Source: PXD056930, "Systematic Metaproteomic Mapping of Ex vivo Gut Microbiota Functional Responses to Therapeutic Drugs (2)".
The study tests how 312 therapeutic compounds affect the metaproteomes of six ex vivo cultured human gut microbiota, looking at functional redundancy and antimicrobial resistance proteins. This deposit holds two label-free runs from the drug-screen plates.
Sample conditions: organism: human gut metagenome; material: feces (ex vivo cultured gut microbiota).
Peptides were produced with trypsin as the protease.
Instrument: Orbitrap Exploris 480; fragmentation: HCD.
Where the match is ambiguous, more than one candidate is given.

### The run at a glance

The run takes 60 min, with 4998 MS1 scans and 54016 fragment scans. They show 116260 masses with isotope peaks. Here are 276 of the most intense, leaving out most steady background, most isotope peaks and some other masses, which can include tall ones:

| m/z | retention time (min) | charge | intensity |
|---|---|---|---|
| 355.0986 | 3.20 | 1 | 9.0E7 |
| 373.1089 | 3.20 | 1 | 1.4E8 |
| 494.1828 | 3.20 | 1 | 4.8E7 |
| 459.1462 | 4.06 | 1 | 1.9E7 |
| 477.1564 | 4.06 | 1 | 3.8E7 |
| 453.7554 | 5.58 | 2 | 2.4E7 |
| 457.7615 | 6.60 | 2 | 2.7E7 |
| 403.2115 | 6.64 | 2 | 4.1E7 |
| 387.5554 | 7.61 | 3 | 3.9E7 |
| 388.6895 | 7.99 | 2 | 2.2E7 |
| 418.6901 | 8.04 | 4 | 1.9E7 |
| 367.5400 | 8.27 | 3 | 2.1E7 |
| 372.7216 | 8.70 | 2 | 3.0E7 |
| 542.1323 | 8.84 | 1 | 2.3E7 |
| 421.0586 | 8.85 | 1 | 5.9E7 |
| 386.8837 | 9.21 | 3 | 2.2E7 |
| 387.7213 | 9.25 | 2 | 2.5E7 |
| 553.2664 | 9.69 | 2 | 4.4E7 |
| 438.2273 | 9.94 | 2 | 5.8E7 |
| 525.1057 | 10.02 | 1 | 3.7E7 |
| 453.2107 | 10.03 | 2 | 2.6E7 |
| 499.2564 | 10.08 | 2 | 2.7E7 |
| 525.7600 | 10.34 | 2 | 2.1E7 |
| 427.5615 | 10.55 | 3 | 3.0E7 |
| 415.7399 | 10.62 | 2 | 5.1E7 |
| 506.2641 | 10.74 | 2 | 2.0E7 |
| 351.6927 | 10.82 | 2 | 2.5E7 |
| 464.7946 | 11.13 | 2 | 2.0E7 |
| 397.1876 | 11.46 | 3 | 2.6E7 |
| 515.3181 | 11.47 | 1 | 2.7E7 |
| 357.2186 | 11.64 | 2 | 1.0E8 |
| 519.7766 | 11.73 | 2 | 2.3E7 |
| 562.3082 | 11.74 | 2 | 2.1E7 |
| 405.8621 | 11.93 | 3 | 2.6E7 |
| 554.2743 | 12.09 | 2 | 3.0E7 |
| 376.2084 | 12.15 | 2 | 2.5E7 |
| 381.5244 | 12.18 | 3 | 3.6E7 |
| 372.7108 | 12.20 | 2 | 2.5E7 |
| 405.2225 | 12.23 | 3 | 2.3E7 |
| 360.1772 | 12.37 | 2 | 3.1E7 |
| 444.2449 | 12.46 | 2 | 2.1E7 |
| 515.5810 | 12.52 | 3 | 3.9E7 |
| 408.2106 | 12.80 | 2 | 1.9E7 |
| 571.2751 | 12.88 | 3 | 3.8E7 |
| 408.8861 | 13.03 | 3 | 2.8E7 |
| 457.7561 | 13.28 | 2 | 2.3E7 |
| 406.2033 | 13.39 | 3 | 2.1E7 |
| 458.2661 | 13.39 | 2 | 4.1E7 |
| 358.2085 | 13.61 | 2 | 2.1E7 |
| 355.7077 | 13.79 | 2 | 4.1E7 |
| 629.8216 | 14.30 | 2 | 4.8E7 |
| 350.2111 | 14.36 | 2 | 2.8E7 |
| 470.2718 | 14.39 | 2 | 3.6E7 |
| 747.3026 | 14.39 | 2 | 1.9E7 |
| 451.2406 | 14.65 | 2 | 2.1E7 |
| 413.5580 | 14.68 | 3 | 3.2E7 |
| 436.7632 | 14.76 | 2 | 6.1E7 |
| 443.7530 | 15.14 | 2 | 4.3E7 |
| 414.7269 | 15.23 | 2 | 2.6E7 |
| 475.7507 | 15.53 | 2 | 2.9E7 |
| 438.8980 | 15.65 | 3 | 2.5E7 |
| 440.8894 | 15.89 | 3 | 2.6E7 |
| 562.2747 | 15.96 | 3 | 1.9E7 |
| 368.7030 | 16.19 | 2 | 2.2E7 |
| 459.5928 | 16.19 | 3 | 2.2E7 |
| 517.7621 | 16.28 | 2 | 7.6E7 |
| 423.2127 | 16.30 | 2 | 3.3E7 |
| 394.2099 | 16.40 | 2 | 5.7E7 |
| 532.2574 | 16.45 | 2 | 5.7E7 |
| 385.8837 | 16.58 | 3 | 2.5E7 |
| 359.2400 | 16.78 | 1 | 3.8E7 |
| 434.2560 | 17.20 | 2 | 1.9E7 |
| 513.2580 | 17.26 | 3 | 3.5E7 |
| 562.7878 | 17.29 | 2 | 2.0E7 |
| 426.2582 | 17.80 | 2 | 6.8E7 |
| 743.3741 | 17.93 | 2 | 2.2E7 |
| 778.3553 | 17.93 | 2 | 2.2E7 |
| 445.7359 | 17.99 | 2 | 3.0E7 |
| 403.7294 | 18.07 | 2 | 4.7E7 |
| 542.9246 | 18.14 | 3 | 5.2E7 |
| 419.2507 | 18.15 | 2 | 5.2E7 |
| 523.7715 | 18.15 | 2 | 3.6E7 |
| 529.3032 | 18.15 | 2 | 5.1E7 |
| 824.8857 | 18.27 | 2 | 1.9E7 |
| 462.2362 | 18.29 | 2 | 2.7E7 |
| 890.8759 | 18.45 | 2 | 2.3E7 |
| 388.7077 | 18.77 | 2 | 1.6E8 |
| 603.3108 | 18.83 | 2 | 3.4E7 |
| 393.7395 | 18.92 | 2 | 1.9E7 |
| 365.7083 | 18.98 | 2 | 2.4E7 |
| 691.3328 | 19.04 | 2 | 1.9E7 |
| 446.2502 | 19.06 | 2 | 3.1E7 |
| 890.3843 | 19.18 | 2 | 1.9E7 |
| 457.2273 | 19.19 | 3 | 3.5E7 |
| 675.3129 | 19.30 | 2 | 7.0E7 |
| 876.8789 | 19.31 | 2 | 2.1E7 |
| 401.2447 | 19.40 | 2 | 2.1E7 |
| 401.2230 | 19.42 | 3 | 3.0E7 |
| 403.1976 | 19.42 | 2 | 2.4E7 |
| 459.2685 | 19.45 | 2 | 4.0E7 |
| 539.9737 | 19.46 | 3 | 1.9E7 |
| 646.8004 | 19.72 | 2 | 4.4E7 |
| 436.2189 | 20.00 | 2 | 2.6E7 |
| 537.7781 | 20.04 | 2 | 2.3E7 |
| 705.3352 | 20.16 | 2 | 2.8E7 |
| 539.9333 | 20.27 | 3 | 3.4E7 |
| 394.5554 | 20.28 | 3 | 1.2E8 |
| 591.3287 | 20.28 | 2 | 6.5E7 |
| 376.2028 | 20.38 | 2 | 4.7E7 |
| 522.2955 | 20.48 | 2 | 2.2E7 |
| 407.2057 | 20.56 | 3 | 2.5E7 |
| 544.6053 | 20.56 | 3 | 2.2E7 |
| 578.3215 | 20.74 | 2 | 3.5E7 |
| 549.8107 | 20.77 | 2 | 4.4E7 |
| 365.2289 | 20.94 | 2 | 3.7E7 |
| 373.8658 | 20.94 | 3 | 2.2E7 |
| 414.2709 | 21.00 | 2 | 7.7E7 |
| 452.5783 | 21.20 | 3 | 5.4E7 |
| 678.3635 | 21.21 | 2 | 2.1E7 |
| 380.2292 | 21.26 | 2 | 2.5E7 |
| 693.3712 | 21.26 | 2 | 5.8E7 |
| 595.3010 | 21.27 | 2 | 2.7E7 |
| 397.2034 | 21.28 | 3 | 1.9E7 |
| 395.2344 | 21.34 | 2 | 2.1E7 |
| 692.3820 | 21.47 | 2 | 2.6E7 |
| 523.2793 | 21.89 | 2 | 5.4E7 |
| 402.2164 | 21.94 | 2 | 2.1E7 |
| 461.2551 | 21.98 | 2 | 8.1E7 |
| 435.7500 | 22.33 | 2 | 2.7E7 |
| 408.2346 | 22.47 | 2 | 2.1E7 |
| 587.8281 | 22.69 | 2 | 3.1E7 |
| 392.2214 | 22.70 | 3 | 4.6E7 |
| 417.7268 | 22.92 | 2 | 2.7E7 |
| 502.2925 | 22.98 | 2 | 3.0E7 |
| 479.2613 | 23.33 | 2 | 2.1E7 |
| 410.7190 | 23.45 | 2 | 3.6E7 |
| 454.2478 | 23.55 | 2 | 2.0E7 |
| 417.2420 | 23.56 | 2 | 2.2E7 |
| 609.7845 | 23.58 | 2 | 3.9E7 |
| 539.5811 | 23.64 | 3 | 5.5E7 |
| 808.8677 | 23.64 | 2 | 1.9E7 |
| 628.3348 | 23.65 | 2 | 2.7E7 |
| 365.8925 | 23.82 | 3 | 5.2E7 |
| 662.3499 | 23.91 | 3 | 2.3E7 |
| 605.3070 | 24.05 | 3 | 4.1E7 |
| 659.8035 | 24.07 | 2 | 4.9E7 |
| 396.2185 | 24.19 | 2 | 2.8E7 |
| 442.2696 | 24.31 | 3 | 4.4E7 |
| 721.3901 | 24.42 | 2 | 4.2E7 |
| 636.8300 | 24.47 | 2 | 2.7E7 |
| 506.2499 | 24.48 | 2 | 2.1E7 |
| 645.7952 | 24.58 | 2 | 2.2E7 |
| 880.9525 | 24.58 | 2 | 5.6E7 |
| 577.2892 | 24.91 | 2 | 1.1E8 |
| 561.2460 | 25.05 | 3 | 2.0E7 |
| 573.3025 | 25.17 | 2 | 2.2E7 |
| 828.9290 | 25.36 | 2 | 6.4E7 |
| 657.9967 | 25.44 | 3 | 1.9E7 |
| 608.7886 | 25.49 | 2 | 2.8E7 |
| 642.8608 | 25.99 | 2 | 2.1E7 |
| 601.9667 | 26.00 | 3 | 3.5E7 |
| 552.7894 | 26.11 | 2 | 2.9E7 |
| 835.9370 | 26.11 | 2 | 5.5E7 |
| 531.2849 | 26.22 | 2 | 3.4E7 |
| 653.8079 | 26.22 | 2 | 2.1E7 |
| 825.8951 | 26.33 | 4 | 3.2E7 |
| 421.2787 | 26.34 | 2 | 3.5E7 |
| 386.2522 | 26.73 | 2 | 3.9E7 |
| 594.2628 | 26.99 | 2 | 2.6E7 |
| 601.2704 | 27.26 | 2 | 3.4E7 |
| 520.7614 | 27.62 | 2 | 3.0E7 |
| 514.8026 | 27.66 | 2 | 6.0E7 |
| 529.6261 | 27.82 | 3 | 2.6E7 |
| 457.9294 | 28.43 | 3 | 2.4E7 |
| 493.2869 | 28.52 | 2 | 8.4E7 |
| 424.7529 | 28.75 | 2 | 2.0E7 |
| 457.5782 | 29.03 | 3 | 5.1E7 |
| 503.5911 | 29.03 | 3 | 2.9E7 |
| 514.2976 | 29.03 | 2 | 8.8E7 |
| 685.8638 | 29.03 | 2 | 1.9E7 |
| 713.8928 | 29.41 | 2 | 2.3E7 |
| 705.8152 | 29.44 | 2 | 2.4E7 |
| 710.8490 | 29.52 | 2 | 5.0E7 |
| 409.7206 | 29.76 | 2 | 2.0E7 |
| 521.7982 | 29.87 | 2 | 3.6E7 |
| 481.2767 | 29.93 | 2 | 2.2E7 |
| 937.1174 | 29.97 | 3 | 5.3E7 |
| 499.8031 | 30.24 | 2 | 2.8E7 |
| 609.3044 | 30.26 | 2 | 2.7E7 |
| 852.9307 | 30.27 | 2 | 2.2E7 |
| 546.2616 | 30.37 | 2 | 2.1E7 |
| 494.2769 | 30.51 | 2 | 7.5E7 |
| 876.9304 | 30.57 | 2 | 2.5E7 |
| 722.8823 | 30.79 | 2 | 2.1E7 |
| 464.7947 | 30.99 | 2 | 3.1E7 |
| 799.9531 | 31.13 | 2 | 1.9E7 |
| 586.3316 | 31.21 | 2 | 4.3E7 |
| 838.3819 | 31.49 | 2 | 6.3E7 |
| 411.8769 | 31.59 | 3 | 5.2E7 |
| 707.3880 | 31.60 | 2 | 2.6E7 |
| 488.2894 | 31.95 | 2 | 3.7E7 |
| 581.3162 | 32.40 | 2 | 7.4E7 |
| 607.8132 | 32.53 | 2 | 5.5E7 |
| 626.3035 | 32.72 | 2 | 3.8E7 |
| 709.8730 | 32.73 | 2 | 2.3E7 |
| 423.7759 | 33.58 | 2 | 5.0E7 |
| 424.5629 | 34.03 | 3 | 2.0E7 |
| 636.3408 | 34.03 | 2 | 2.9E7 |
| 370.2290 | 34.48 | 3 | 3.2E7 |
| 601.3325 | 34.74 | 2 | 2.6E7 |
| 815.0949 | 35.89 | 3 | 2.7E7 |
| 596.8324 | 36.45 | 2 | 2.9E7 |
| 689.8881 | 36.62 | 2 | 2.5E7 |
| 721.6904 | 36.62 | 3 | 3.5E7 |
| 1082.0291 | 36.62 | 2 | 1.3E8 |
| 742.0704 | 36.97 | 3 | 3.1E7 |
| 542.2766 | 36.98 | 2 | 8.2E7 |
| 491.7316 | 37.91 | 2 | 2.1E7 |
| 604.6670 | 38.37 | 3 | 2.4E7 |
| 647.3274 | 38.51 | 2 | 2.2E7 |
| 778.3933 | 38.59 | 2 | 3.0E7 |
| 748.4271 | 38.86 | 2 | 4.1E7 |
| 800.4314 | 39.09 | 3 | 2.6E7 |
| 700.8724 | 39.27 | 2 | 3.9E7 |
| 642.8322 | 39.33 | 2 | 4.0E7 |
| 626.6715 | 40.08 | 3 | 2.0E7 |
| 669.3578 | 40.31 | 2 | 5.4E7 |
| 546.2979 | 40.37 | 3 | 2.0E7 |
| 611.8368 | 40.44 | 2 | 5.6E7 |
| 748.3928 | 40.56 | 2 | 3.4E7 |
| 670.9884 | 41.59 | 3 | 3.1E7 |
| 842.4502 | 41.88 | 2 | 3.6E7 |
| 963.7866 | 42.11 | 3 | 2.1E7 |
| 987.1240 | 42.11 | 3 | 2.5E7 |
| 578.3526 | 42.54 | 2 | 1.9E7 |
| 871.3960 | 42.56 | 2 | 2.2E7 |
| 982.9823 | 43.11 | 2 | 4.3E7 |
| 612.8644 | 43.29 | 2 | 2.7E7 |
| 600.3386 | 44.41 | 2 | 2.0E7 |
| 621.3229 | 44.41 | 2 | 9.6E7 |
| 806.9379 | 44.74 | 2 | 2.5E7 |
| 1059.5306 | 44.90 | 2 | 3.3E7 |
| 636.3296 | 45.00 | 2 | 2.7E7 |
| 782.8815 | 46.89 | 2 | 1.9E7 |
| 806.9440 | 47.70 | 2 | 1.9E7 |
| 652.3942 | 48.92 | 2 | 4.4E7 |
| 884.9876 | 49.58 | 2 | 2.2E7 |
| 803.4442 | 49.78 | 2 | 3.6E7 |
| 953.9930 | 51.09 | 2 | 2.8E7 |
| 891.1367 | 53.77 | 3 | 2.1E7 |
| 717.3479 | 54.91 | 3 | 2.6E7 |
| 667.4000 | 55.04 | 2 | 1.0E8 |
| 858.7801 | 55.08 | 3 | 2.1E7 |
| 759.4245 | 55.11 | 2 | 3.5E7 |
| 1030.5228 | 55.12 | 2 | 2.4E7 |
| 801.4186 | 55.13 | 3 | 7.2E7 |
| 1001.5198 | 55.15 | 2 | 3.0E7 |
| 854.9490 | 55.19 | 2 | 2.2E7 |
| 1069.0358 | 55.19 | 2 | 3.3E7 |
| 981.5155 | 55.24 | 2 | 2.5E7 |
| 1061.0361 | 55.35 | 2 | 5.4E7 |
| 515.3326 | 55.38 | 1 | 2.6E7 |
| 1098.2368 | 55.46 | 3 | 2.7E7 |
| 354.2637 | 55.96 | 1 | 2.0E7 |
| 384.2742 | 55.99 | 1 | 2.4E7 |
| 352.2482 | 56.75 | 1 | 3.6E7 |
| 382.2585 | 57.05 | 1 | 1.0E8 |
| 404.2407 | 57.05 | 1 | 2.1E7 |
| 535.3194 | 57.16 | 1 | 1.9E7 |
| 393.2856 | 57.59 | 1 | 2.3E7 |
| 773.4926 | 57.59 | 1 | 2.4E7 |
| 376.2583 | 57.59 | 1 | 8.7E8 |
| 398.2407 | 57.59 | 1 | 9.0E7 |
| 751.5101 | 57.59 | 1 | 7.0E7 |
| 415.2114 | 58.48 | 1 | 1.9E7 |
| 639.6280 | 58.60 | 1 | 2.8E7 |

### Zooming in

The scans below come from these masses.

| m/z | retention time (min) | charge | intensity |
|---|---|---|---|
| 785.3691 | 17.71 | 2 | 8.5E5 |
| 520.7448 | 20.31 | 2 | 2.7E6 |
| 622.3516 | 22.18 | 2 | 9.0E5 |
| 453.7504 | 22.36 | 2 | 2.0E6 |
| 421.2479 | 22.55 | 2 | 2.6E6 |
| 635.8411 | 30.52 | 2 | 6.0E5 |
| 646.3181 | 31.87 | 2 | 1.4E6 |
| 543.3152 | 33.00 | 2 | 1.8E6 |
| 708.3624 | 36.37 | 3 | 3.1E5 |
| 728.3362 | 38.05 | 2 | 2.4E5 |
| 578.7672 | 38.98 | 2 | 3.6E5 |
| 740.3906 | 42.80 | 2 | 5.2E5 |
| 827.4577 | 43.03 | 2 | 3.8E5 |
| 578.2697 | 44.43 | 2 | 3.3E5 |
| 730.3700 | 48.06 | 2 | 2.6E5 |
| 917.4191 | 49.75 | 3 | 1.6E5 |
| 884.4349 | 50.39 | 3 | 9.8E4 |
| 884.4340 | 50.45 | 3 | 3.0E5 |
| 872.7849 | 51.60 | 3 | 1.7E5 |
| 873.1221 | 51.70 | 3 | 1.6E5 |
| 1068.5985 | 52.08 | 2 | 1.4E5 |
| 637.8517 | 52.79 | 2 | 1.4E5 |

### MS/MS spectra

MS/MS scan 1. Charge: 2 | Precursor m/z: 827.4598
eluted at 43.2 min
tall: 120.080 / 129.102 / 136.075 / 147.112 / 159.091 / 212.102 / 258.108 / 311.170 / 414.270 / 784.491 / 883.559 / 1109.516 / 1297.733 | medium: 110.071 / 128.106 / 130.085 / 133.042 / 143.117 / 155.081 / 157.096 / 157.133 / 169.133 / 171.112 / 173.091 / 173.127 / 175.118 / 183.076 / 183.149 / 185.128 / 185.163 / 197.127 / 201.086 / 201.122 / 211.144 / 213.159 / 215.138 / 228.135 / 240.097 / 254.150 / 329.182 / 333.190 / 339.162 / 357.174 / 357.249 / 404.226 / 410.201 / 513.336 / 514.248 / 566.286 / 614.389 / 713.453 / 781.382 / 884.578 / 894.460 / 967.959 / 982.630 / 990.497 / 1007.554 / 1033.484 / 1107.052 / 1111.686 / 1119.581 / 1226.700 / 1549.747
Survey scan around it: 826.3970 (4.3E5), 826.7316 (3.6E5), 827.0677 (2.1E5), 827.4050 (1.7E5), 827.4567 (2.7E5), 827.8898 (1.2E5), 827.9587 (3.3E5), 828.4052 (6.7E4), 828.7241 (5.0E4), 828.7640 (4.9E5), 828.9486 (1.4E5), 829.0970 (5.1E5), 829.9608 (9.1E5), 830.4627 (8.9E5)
ID: EAGVADEVVAVTVGPLK 99%
What each peak is:
ion	m/z
y1-H2O	129.10
y4	414.27
y1	147.11
b3	258.11
y13	1297.73
y9	883.56
y8	784.49
y12	1226.70
y6	614.39
a4	329.18
y10	982.63
b4-H2O	339.16
b2	201.09
b2-H2O	183.08
a2	173.09
y7	713.45
y11	1111.69
y1-NH3	130.09
AGV internal	228.14
b4	357.17
VGP internal	254.15
y5	513.34
y3	357.25
b5-H2O	410.20
b3-H2O	240.10

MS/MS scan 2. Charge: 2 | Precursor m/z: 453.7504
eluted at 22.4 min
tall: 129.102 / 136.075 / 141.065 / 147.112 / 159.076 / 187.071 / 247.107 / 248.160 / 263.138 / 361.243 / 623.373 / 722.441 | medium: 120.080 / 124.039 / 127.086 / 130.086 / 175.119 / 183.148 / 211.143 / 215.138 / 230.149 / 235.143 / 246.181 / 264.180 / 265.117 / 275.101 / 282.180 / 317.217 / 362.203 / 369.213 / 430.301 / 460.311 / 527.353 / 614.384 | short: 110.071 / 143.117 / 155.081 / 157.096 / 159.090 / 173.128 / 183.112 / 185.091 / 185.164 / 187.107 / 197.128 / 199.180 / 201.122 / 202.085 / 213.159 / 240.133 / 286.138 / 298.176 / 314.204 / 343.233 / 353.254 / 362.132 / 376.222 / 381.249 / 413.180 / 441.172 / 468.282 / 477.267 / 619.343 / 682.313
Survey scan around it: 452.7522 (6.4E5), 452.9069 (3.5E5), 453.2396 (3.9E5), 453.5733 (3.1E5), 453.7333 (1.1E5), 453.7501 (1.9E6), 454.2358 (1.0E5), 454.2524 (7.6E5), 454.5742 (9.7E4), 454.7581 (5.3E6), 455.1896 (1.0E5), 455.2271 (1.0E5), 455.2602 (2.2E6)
ID: EYSPLAVK 95%
What each peak is:
ion	m/z
imm(Y)	136.08
y1	147.11
y1-H2O	129.10
y5	527.35
a2	265.12
y6	614.38
y1-NH3	130.09
y3	317.22
y5^2	264.18
PLA internal	282.18
y2	246.18
y4	430.30
SPLA internal	369.21
b2-H2O	275.10
PLAV internal	381.25
SPL internal	298.18
b3-H2O	362.13

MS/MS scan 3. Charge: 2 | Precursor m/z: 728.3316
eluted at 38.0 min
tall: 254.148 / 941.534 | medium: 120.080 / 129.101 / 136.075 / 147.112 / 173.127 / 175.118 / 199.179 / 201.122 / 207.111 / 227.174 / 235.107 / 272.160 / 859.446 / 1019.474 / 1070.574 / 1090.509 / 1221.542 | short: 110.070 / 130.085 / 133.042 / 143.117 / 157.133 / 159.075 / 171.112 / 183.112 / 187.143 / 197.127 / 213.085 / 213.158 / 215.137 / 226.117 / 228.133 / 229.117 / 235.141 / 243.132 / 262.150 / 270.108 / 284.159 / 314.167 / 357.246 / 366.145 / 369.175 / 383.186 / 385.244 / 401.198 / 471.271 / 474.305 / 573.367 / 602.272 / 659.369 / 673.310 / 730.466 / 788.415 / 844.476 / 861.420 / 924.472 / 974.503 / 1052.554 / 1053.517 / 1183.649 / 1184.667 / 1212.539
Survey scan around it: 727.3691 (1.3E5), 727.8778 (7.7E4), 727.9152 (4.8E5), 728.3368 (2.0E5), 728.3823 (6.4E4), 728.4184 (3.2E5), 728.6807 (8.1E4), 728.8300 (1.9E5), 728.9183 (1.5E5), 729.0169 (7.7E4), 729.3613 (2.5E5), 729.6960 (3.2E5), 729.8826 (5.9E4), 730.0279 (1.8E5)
ID: AYMAC[+57.0215]AEELIER 99%
What each peak is:
ion	m/z
imm(Y)	136.08
a2	207.11
b2	235.11
y9	1090.51
y8	1019.47
y1	175.12
y7	859.45
y10	1221.54
y6	788.42
b3	366.15
y5	659.37
imm(C(cam))	133.04
y10-H2O^2	602.27

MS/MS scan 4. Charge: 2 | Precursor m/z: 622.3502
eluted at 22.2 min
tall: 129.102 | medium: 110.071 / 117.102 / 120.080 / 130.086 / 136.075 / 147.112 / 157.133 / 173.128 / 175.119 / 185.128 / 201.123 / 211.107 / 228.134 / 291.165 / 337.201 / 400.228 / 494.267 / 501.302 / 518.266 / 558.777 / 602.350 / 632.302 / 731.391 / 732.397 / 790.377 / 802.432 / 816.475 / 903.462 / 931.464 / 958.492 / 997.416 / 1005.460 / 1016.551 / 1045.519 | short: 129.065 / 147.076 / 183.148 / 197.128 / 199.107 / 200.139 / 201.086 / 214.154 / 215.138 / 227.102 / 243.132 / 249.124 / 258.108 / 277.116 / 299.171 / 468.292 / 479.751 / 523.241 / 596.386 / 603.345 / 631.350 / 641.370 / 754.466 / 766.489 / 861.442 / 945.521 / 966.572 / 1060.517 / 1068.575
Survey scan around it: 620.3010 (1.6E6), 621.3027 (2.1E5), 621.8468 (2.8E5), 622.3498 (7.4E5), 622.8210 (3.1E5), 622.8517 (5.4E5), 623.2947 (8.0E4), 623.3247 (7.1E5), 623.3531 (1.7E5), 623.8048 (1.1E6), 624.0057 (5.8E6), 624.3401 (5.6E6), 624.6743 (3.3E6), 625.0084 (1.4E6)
ID: VQAETLTPISGK 99%
What each peak is:
ion	m/z
y1-H2O	129.10
y10	1016.55
y5	501.30
b2	228.13
y1	147.11
y8-NH3^2	400.23
y3	291.17
b2-NH3	211.11
y6	602.35
y1-NH3	130.09
y8	816.48
b3	299.17
y9	945.52
a2	200.14

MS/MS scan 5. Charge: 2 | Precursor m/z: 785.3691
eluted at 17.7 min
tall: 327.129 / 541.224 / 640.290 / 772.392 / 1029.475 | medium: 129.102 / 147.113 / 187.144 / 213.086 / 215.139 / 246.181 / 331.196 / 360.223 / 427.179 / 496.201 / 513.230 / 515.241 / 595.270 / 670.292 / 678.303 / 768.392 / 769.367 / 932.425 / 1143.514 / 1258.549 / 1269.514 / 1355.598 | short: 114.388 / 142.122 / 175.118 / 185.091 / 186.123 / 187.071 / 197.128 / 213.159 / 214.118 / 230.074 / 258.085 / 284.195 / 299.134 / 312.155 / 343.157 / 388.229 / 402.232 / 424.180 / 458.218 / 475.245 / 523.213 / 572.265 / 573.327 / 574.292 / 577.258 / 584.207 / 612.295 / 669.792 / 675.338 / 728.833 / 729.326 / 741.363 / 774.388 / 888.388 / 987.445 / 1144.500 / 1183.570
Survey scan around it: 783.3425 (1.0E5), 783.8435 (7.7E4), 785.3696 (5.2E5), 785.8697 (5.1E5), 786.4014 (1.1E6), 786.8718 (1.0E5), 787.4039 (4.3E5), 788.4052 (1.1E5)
ID: ITPDNPC[+57.0215]PTGEVNR 99%
What each peak is:
ion	m/z
y9	1029.48
y7	772.39
PDN internal	327.13
y12^2	678.30
PD internal	213.09
y9^2	515.24
y12	1355.60
y10	1143.51
a2	187.14
y8	932.43
y12-NH3^2 isotope	670.29
b2	215.14
y11	1258.55
y12-NH3^2	669.79
y10^2	572.27
EVN internal	343.16
y1	175.12
PD-CO internal	185.09
y13^2	728.83
y3	388.23
GE internal	187.07
y5	574.29
y6	675.34
PDNP internal	424.18
VN-CO internal	186.12
b2-H2O	197.13
a3	284.20
VN internal	214.12
PDNPC[+57.0215] internal	584.21

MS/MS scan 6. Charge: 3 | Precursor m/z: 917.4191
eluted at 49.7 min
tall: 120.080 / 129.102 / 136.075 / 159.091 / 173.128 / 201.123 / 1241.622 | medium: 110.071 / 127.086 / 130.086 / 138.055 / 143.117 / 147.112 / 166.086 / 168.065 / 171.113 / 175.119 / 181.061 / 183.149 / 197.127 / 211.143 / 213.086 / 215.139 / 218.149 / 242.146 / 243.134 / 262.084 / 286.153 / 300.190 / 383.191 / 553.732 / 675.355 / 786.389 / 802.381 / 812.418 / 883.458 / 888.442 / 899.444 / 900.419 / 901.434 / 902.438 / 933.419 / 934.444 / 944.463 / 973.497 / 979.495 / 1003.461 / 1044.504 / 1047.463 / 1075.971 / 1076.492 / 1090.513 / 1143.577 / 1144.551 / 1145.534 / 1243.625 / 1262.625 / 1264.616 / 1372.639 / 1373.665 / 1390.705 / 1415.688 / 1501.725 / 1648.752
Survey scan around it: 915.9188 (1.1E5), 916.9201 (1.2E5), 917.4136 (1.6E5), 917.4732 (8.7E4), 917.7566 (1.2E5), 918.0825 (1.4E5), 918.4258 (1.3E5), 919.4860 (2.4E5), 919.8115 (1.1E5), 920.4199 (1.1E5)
ID: TVVWNGPMGC[+57.0215]FEMPNFAHGTEAVAK 99%
What each peak is:
ion	m/z
b2	201.12
imm(F)	120.08
y12	1241.62
a2	173.13
y1-H2O	129.10
imm(W)	159.09
y1	147.11
b3	300.19
AV internal	171.11
imm(H)	110.07
y8	812.42
y17^2	933.42
y20^2	1075.97
y7	675.36
y15	1648.75
y2	218.15
AV-CO internal	143.12
y9	883.46
y1-NH3	130.09
y19^2	1047.46
AVA internal	242.15
VW internal	286.15

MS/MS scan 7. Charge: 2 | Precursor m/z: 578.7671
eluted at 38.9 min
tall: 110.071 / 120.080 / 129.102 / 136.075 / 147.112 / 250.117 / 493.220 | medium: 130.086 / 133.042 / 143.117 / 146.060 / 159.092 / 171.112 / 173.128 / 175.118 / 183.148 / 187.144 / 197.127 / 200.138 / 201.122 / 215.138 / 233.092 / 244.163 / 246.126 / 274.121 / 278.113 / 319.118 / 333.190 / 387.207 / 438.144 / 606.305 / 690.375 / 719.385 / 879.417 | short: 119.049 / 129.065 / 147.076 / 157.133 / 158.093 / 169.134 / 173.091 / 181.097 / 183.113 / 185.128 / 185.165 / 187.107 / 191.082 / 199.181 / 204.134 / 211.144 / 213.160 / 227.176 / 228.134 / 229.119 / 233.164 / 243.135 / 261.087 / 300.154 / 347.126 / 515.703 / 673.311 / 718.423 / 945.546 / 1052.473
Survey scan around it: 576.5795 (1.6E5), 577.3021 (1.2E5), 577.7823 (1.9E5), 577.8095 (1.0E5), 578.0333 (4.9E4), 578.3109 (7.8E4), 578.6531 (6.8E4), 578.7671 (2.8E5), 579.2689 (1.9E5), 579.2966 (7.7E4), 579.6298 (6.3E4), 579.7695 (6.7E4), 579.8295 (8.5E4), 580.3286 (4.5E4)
ID: NYC[+57.0215]LIC[+57.0215]WK 99%
What each peak is:
ion	m/z
imm(Y)	136.08
a2	250.12
y1-H2O	129.10
y3	493.22
y1	147.11
y6	879.42
imm(C(cam))	133.04
y2	333.19
y1-NH3	130.09
y5	719.39
imm(W)	159.09
C[+57.0215]LI internal	387.21
y4	606.31
b2	278.11
b3	438.14
b2-NH3	261.09

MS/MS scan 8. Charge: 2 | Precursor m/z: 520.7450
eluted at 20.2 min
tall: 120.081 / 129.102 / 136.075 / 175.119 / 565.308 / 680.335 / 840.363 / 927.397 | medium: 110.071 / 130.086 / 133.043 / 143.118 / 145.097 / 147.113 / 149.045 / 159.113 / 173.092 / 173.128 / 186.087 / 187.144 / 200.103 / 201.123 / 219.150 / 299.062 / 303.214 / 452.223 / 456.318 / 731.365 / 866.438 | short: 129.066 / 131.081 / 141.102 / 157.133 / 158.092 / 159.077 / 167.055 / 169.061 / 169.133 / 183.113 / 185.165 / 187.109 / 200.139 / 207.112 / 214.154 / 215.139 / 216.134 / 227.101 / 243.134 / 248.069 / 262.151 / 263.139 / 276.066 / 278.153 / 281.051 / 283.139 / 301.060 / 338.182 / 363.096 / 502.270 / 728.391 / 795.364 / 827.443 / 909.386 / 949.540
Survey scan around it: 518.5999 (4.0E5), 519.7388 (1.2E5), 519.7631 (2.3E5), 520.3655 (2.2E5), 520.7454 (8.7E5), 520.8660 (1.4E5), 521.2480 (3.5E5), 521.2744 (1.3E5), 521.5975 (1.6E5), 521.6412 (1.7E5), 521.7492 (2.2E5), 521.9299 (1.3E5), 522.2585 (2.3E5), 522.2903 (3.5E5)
ID: ISC[+57.0215]DLNYR 99%
What each peak is:
ion	m/z
y7	927.40
imm(Y)	136.08
y6	840.36
y5	680.34
y1	175.12
y4	565.31
a2	173.13
b2	201.12
imm(C(cam))	133.04
y3	452.22
y1-NH3	158.09
b2-H2O	183.11
SC[+57.0215]D internal	363.10
y7-H2O	909.39
y2	338.18

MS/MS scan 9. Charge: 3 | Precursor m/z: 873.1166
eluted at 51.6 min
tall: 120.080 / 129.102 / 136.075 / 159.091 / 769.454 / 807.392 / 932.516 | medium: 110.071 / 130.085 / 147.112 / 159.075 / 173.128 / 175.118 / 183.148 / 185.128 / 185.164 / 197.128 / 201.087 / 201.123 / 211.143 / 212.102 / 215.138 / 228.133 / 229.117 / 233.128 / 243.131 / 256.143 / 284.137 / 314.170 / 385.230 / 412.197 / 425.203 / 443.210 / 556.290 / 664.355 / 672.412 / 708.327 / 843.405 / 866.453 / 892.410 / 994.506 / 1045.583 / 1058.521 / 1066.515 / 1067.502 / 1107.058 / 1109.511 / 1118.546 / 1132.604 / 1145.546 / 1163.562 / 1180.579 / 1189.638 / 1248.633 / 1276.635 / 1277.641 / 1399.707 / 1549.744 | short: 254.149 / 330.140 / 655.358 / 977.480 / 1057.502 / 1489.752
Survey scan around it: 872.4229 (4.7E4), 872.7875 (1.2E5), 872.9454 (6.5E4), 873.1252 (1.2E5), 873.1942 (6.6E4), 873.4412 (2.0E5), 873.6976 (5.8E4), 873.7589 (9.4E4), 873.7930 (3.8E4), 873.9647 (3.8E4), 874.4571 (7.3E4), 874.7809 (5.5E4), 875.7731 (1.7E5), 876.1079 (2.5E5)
ID: ELAELVSEADLEQGSLYPPLSTVR via the M+1 peak 70%; or ELAELVSEADLEQ[+0.9840]GSLYPPLSTVR 20%
Deamidation and a 13C precursor both add about 1 Da.
What each peak is, assuming the first:
ion	m/z
y7	769.45
imm(Y)	136.08
y8	932.52
y7^2	385.23
y1	175.12
a2	215.14
b2	243.13
y11	1189.64
y6	672.41
b3	314.17
b5	556.29
b4-H2O	425.20
b4	443.21
b10	1057.50
b6	655.36

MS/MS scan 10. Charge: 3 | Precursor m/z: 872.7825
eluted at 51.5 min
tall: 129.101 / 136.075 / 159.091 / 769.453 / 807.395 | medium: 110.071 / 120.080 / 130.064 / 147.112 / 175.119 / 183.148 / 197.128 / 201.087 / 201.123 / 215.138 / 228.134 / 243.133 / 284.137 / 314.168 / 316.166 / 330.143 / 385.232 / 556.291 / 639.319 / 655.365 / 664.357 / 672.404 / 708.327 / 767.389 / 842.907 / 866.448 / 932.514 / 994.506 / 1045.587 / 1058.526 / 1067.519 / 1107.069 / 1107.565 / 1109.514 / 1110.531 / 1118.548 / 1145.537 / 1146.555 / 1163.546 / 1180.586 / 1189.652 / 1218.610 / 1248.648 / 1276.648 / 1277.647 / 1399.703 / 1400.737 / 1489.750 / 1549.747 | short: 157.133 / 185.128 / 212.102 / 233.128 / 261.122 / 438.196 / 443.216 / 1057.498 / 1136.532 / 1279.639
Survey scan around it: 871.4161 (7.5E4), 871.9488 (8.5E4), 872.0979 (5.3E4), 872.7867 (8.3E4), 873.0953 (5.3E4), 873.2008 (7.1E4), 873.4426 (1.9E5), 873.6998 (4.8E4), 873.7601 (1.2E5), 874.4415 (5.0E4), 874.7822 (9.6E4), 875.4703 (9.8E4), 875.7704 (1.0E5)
ID: ELAELVSEADLEQGSLYPPLSTVR 98%
What each peak is:
ion	m/z
y7	769.45
imm(Y)	136.08
y8	932.51
b2	243.13
a2	215.14
y7^2	385.23
y1	175.12
y11	1189.65
y6	672.40
b3	314.17
b6	655.37
b5	556.29
y9	1045.59
b10	1057.50
b4	443.22
Probably mixed in: VVHGEDAVPYSWPWQVSLQYEK/3 at m/z 873.10, with y1 147.11, b7 708.33, y6 767.39, b8 807.40, y9 1180.59, y10 1277.65

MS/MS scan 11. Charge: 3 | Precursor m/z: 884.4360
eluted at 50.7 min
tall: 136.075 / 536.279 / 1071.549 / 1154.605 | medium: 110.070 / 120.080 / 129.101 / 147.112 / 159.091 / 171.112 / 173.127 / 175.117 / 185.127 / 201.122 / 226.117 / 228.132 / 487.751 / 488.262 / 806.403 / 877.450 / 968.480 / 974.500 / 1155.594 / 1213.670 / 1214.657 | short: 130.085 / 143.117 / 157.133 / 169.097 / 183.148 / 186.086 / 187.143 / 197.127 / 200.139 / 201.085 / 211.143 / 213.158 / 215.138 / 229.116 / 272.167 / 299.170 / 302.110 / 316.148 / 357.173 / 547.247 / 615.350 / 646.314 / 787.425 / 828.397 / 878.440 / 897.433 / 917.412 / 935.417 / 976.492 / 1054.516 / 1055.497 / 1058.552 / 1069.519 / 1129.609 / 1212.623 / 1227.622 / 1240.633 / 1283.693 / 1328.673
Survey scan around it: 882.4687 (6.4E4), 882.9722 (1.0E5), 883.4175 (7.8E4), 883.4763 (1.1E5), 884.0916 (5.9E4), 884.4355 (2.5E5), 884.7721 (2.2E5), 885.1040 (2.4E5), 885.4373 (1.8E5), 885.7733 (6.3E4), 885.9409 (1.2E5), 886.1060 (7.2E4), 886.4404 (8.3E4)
ID: SLDAGSWFAPQYTGVPPAGFEQAVR 90%
What each peak is:
ion	m/z
y10	1071.55
y10^2	536.28
imm(Y)	136.08
imm(F)	120.08
y9	974.50
imm(W)	159.09
y9^2	487.75
y1	175.12
PQ internal	226.12
y8	877.45
a2	173.13
b2	201.12
AV internal	171.11
y7	806.40
AV-CO internal	143.12
AP internal	169.10
VP internal	197.13
b9	935.42
LDAG internal	357.17
b9-H2O	917.41
PQYTGV internal	646.31
LD internal	229.12
y13	1328.67
b3	316.15
PQYTG internal	547.25
QAV internal	299.17
y10-NH3	1054.52

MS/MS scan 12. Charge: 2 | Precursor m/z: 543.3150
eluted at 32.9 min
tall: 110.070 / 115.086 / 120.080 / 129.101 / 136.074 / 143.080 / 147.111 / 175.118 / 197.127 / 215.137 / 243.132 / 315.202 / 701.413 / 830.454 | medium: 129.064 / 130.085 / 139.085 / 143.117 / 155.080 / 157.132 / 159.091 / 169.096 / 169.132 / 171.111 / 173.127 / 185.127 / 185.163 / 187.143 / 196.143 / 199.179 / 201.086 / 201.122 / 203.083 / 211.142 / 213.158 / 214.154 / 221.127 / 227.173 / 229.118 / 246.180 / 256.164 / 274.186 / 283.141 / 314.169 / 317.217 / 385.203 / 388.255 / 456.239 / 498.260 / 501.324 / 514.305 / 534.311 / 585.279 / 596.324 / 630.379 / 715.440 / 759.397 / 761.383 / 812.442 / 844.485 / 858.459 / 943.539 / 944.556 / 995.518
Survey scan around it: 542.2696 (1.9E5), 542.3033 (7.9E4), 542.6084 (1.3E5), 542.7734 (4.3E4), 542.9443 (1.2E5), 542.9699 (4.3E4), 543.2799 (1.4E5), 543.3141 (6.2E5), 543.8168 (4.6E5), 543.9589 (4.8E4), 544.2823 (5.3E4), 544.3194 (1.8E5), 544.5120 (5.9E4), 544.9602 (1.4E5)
ID: AALEAELAAVK 99%
What each peak is:
ion	m/z
y7	701.41
y1-H2O	129.10
y8	830.45
a2	115.09
b2	143.08
y1	147.11
b3	256.16
b4	385.20
y1-NH3	130.09
ALE internal	314.17
y3	317.22
y6	630.38
y4	388.26
y2	246.18
y9	943.54
b5	456.24
b6	585.28
prec-H2O^2	534.31
y8-H2O	812.44

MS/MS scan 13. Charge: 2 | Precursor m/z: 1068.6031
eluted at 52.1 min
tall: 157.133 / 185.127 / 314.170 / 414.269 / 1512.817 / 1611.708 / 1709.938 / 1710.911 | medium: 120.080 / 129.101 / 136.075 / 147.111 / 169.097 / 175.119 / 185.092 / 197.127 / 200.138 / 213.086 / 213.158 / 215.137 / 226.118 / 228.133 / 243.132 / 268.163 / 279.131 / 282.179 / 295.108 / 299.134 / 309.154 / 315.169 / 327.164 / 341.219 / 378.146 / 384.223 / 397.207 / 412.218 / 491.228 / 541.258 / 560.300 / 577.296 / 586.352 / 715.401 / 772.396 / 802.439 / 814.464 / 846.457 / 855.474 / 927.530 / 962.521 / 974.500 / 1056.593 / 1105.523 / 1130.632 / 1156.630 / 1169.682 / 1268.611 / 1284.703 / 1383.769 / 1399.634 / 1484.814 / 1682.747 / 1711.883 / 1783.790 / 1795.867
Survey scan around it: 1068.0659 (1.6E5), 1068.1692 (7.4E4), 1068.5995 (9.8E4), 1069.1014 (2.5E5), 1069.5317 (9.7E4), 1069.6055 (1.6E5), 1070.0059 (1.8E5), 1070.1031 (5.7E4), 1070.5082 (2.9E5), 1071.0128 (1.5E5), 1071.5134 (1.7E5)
ID: IVPSGGLPADVGVVVDNISTVK 60%; or other 40%
What each peak is:
ion	m/z
y15	1512.82
y1-H2O	129.10
y11	1130.63
y10-NH3	1056.59
y20^2	962.52
y1	147.11
b2	213.16

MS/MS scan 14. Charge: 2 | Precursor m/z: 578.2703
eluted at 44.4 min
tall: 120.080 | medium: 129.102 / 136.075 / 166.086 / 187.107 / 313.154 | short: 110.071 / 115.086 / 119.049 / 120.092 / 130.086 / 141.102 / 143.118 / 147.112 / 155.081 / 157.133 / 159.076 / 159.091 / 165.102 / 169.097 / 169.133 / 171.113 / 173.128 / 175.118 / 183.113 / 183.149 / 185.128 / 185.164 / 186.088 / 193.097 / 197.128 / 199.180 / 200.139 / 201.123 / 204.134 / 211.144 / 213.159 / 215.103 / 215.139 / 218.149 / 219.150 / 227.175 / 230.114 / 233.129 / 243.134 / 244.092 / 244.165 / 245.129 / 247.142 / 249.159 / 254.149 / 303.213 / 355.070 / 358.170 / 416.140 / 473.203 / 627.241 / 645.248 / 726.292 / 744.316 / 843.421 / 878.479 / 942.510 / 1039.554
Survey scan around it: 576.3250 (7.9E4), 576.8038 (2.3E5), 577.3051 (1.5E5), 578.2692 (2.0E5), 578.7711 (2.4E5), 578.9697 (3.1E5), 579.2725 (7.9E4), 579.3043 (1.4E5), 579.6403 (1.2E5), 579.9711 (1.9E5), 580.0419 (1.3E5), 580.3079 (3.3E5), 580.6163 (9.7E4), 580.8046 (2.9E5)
ID: TGAQDGDVVFF 99%
What each peak is:
ion	m/z
imm(F)	120.08
y1	166.09
y2	313.15
DV-CO internal	187.11
b7	645.25
b8	744.32
DV internal	215.10
b7-H2O	627.24
VF internal	247.14
b2	159.08
QD internal	244.09
VF-CO internal	219.15
QDGD internal	416.14
b4	358.17
b3	230.11
b5	473.20

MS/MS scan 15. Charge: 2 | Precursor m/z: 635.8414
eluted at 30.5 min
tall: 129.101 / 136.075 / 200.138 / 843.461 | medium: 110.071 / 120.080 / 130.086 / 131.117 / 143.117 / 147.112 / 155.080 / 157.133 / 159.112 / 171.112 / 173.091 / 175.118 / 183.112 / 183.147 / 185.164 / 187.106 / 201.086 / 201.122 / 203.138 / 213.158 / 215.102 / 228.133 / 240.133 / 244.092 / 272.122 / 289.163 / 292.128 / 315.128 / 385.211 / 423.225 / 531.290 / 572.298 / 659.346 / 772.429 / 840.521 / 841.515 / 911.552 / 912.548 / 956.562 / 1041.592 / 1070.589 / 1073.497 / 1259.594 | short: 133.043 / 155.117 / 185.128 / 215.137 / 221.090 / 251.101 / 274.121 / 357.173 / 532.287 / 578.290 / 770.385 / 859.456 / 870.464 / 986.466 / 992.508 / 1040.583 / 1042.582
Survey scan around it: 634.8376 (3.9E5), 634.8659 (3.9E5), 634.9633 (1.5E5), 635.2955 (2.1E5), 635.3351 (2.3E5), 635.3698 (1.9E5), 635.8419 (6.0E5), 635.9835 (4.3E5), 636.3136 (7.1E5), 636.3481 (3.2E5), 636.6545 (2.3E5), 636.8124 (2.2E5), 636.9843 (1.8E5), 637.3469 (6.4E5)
ID: AENIALQLENR 99%
What each peak is:
ion	m/z
y7	843.46
y6	772.43
b3	315.13
y1	175.12
b2	201.09
a2	173.09
y5	659.35
y8	956.56
y2	289.16
y9	1070.59
y4	531.29
ENI internal	357.17

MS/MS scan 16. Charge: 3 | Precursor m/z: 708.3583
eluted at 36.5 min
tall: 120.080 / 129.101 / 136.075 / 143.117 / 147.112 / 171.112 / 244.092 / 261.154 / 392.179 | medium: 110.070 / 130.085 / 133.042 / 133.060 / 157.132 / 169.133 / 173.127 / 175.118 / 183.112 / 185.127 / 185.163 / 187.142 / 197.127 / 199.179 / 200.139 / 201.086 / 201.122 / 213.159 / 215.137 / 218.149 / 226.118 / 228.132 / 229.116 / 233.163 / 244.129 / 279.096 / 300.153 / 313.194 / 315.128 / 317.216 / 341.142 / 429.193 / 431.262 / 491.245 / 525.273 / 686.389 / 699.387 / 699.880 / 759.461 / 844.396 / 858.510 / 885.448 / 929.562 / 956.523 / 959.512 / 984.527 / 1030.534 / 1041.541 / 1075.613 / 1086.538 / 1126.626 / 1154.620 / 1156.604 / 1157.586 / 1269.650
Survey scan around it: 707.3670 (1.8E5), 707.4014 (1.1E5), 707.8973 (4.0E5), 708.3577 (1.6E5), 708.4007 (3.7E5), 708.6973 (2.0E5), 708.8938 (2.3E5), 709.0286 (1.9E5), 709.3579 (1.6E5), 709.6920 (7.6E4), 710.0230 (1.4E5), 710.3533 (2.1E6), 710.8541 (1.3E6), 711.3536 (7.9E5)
ID: DQFTAVYLVNKPEDIENK 80%; or other 20%
What each peak is:
ion	m/z
y1-H2O	129.10
imm(F)	120.08
y1	147.11
y2	261.15
imm(Y)	136.08
b2	244.09
y1-NH3	130.09
y7	844.40
y2-NH3	244.13
y9	1086.54

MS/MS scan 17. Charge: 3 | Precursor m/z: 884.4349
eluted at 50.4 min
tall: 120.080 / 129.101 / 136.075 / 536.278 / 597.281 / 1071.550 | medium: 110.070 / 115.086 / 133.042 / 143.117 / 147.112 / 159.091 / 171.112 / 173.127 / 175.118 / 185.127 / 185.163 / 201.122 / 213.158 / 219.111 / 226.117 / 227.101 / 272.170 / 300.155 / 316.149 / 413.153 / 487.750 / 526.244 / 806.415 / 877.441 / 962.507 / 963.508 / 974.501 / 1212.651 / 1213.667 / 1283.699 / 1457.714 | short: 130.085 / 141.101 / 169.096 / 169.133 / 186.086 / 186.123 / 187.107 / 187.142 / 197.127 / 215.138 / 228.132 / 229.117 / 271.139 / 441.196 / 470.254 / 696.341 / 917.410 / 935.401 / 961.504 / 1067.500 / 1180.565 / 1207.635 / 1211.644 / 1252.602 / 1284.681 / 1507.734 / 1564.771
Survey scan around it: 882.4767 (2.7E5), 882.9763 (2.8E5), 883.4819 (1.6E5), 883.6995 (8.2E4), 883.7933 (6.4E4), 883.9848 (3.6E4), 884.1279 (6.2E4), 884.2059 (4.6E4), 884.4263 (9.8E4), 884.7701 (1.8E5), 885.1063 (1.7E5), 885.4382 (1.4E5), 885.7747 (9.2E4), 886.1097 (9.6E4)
The same precursor as scan 11 and at about the same time. Shared peaks include scan 11's b3, y1, y7, y8, y9, y9^2, y10 and y10^2.
ID: SLDAGSWFAPQYTGVPPAGFEQAVR 90%
What each peak is:
ion	m/z
y10	1071.55
y10^2	536.28
imm(F)	120.08
imm(Y)	136.08
y9	974.50
PQ internal	226.12
b2	201.12
y1	175.12
y9^2	487.75
AV-CO internal	143.12
a2	173.13
y7	806.42
imm(W)	159.09
AV internal	171.11
b3	316.15
LDA internal	300.16
y8	877.44
FA internal	219.11
AP internal	169.10
LD internal	229.12
VP-CO internal	169.13
b9-H2O	917.41
AP-CO internal	141.10
VP internal	197.13

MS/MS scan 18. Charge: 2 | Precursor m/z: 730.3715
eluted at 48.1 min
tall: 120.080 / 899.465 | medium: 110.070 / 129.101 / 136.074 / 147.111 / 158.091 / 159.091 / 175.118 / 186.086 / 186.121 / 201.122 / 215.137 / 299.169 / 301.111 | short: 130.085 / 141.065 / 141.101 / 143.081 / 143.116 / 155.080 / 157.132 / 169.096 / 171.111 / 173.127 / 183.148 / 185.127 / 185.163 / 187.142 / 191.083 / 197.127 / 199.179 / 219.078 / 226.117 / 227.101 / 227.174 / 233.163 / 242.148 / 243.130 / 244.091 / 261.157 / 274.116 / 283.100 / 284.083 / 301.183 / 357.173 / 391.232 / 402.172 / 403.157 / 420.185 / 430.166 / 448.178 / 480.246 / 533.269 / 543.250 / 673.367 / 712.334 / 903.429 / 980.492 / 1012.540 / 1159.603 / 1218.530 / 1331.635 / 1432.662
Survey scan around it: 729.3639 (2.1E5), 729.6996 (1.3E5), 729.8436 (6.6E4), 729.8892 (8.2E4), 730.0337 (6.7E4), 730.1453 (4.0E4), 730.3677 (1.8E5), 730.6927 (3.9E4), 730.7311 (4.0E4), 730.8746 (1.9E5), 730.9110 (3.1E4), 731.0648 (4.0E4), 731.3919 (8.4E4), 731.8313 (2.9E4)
ID: QGDFIPEALAWGR 99%
What each peak is:
ion	m/z
y8	899.47
imm(F)	120.08
b2	186.09
a2	158.09
b3	301.11
y1	175.12
imm(W)	159.09
b4-H2O	430.17
AL internal	185.13
AL-CO internal	157.13
b4	448.18
y12	1331.64
y9	1012.54
y6	673.37
FI internal	261.16
FI-CO internal	233.16
b3-H2O	283.10
b3-NH3	284.08
y10	1159.60
PE internal	227.10
a4	420.19
b5-H2O	543.25

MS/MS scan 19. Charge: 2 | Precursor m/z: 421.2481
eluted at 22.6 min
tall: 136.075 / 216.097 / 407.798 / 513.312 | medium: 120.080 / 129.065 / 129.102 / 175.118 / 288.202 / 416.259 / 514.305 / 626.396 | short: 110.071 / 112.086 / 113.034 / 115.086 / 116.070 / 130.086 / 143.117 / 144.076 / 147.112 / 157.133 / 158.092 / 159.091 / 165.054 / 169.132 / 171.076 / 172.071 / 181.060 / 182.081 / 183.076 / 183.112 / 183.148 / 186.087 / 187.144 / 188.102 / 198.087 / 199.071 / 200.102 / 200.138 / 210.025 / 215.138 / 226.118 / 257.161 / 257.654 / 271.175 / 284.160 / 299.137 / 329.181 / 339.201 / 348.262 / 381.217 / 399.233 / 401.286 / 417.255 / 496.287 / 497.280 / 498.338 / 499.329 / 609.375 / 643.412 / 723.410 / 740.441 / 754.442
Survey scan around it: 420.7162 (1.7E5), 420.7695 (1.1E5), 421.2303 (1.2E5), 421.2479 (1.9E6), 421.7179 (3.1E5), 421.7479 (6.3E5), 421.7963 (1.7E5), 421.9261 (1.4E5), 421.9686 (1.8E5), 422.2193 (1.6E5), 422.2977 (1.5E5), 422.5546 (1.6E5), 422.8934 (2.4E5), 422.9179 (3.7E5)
ID: TNLPQLR 95%
What each peak is:
ion	m/z
y4	513.31
b2	216.10
y5	626.40
y1	175.12
y2	288.20
y3	416.26
PQ internal	226.12
y4^2	257.16
a2	188.10
y4-NH3	496.29
b2-NH3	199.07
y6	740.44
y6-NH3	723.41
b2-H2O	198.09
LPQ internal	339.20
y2-NH3	271.18
y1-NH3	158.09
y5-NH3	609.38
b3	329.18
y3-NH3	399.23
imm(R-NH3)	112.09

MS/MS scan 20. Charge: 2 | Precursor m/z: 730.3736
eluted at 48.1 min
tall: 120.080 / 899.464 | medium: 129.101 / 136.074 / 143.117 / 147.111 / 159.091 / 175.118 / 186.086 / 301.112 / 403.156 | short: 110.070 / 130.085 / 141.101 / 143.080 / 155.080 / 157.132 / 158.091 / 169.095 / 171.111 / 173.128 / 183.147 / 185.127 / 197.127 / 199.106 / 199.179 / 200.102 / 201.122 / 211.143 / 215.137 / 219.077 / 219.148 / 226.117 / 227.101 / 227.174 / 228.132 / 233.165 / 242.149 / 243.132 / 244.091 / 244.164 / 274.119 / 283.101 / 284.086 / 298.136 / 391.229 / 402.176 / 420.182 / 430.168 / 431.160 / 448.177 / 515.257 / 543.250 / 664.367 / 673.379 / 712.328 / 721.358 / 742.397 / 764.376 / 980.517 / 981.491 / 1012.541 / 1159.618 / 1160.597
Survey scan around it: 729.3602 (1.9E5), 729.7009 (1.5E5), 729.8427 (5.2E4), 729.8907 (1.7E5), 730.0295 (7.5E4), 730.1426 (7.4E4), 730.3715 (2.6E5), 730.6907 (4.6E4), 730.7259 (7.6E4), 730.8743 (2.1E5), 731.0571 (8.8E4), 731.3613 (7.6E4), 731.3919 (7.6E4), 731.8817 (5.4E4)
The same precursor as scan 18 and at about the same time. Shared peaks include that scan's b2, b3, b4, y1, y6, y8, y9 and y10.
ID: QGDFIPEALAWGR 99%
What each peak is:
ion	m/z
y8	899.46
imm(F)	120.08
y1	175.12
b3	301.11
imm(W)	159.09
b2	186.09
b4	448.18
a2	158.09
b3-H2O	283.10
y6	673.38
y10	1159.62
PE-CO internal	199.11
y9	1012.54
b3-NH3	284.09
b4-H2O	430.17
PE internal	227.10
IP internal	211.14
a4	420.18
AL-CO internal	157.13
PEA internal	298.14
prec-H2O^2	721.36
AL internal	185.13
b5-H2O	543.25
IP-CO internal	183.15

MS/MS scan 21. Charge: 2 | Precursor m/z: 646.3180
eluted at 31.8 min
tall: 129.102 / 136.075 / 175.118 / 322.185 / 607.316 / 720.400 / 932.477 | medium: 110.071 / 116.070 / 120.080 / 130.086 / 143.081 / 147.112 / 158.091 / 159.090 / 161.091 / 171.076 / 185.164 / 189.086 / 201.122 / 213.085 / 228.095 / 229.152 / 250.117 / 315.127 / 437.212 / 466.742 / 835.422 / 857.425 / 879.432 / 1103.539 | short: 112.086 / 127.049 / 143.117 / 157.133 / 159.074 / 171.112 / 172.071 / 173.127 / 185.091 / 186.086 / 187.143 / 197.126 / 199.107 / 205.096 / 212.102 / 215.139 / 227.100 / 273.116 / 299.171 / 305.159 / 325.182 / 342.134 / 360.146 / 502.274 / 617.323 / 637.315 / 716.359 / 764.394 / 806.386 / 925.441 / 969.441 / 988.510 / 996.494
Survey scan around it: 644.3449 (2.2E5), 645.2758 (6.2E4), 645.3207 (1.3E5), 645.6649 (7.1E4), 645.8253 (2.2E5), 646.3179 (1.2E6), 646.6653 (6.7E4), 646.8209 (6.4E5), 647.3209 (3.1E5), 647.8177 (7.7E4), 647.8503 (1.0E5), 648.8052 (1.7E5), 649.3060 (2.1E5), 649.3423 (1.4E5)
ID: STGNPDIGIDFR 99%
What each peak is:
ion	m/z
y8	932.48
y2	322.19
y5	607.32
y6	720.40
y1	175.12
b2	189.09
PD internal	213.09
imm(F)	120.08
y7	835.42
a2	161.09
y10	1103.54
b3-H2O	228.10
b2-H2O	171.08
y3	437.21
y8^2	466.74
y1-NH3	158.09
NP internal	212.10
PD-CO internal	185.09
IG-CO internal	143.12
b4	360.15
y2-NH3	305.16
b4-H2O	342.13
IG internal	171.11
imm(R-NH3)	112.09
GN internal	172.07
TG internal	159.07
TGN internal	273.12

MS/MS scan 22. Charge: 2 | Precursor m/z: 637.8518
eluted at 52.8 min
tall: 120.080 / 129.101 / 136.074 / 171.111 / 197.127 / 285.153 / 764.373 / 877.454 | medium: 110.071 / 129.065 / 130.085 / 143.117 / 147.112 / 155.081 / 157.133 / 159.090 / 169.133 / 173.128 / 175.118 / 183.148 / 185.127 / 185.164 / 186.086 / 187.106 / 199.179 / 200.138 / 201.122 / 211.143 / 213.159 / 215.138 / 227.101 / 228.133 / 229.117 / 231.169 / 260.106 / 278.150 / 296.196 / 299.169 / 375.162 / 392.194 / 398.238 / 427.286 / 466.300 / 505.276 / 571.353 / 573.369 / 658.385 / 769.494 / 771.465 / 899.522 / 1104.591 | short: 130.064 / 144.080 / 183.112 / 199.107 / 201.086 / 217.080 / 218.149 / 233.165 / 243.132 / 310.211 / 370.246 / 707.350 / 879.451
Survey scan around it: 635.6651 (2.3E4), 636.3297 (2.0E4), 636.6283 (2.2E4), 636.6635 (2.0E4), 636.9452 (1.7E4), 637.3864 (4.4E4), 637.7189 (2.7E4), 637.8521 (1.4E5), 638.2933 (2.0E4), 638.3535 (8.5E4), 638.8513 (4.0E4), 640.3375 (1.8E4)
ID: VANLIGAMLNMK 99%
What each peak is:
ion	m/z
b3	285.15
y1-H2O	129.10
y7	764.37
b2	171.11
y8	877.45
y1	147.11
a2	143.12
y3	392.19
ANL internal	299.17
y1-NH3	130.09
b4	398.24
y4	505.28
GAM internal	260.11
y3-NH3	375.16
y10	1104.59
y2	278.15
y6	707.35

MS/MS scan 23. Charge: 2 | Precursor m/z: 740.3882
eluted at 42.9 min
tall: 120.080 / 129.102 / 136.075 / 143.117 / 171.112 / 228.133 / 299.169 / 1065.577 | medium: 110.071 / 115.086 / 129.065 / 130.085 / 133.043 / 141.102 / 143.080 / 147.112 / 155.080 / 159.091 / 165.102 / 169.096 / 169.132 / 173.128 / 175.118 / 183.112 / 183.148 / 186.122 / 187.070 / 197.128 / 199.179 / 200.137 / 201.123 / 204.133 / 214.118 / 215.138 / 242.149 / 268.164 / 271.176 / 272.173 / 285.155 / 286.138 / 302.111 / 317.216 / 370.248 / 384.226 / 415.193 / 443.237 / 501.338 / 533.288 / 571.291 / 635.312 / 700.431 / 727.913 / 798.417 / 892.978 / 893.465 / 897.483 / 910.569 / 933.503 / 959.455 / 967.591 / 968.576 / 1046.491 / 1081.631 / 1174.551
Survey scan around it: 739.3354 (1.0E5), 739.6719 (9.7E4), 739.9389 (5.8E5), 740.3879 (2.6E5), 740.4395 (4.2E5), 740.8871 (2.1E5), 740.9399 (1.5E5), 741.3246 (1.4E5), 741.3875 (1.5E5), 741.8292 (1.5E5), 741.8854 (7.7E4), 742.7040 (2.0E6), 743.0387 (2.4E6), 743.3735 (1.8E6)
ID: FN[-17.0265]GLPAVNIQGNPR 70%; or other 30%
What each peak is:
ion	m/z
imm(F)	120.08
y10	1065.58
IQG internal	299.17
y1	175.12
y7	798.42
y8	897.48
b3	302.11
y2	272.17
y5	571.29
GLP internal	268.16
b4	415.19
AVN internal	285.16
y4	443.24
y10^2	533.29

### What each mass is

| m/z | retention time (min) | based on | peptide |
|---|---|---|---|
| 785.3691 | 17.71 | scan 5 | ITPDNPC[+57.0215]PTGEVNR |
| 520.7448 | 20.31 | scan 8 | ISC[+57.0215]DLNYR |
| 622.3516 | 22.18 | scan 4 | VQAETLTPISGK |
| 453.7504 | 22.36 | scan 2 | EYSPLAVK |
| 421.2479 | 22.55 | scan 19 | TNLPQLR |
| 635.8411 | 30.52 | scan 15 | AENIALQLENR |
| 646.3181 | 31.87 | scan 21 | STGNPDIGIDFR |
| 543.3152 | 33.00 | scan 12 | AALEAELAAVK |
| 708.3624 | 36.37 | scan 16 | DQFTAVYLVNKPEDIENK (uncertain) |
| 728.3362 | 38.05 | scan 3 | AYMAC[+57.0215]AEELIER |
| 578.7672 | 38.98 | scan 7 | NYC[+57.0215]LIC[+57.0215]WK |
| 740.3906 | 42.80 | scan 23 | FN[-17.0265]GLPAVNIQGNPR (uncertain) |
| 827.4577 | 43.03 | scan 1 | EAGVADEVVAVTVGPLK |
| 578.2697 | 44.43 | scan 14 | TGAQDGDVVFF |
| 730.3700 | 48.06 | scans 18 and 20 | QGDFIPEALAWGR |
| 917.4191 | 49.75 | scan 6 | TVVWNGPMGC[+57.0215]FEMPNFAHGTEAVAK |
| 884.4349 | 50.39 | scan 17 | SLDAGSWFAPQYTGVPPAGFEQAVR |
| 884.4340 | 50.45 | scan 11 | SLDAGSWFAPQYTGVPPAGFEQAVR |
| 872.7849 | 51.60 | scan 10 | ELAELVSEADLEQGSLYPPLSTVR |
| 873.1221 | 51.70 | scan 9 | ELAELVSEADLEQGSLYPPLSTVR via the M+1 peak (uncertain) |
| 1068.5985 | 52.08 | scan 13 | IVPSGGLPADVGVVVDNISTVK (uncertain) |
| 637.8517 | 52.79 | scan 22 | VANLIGAMLNMK |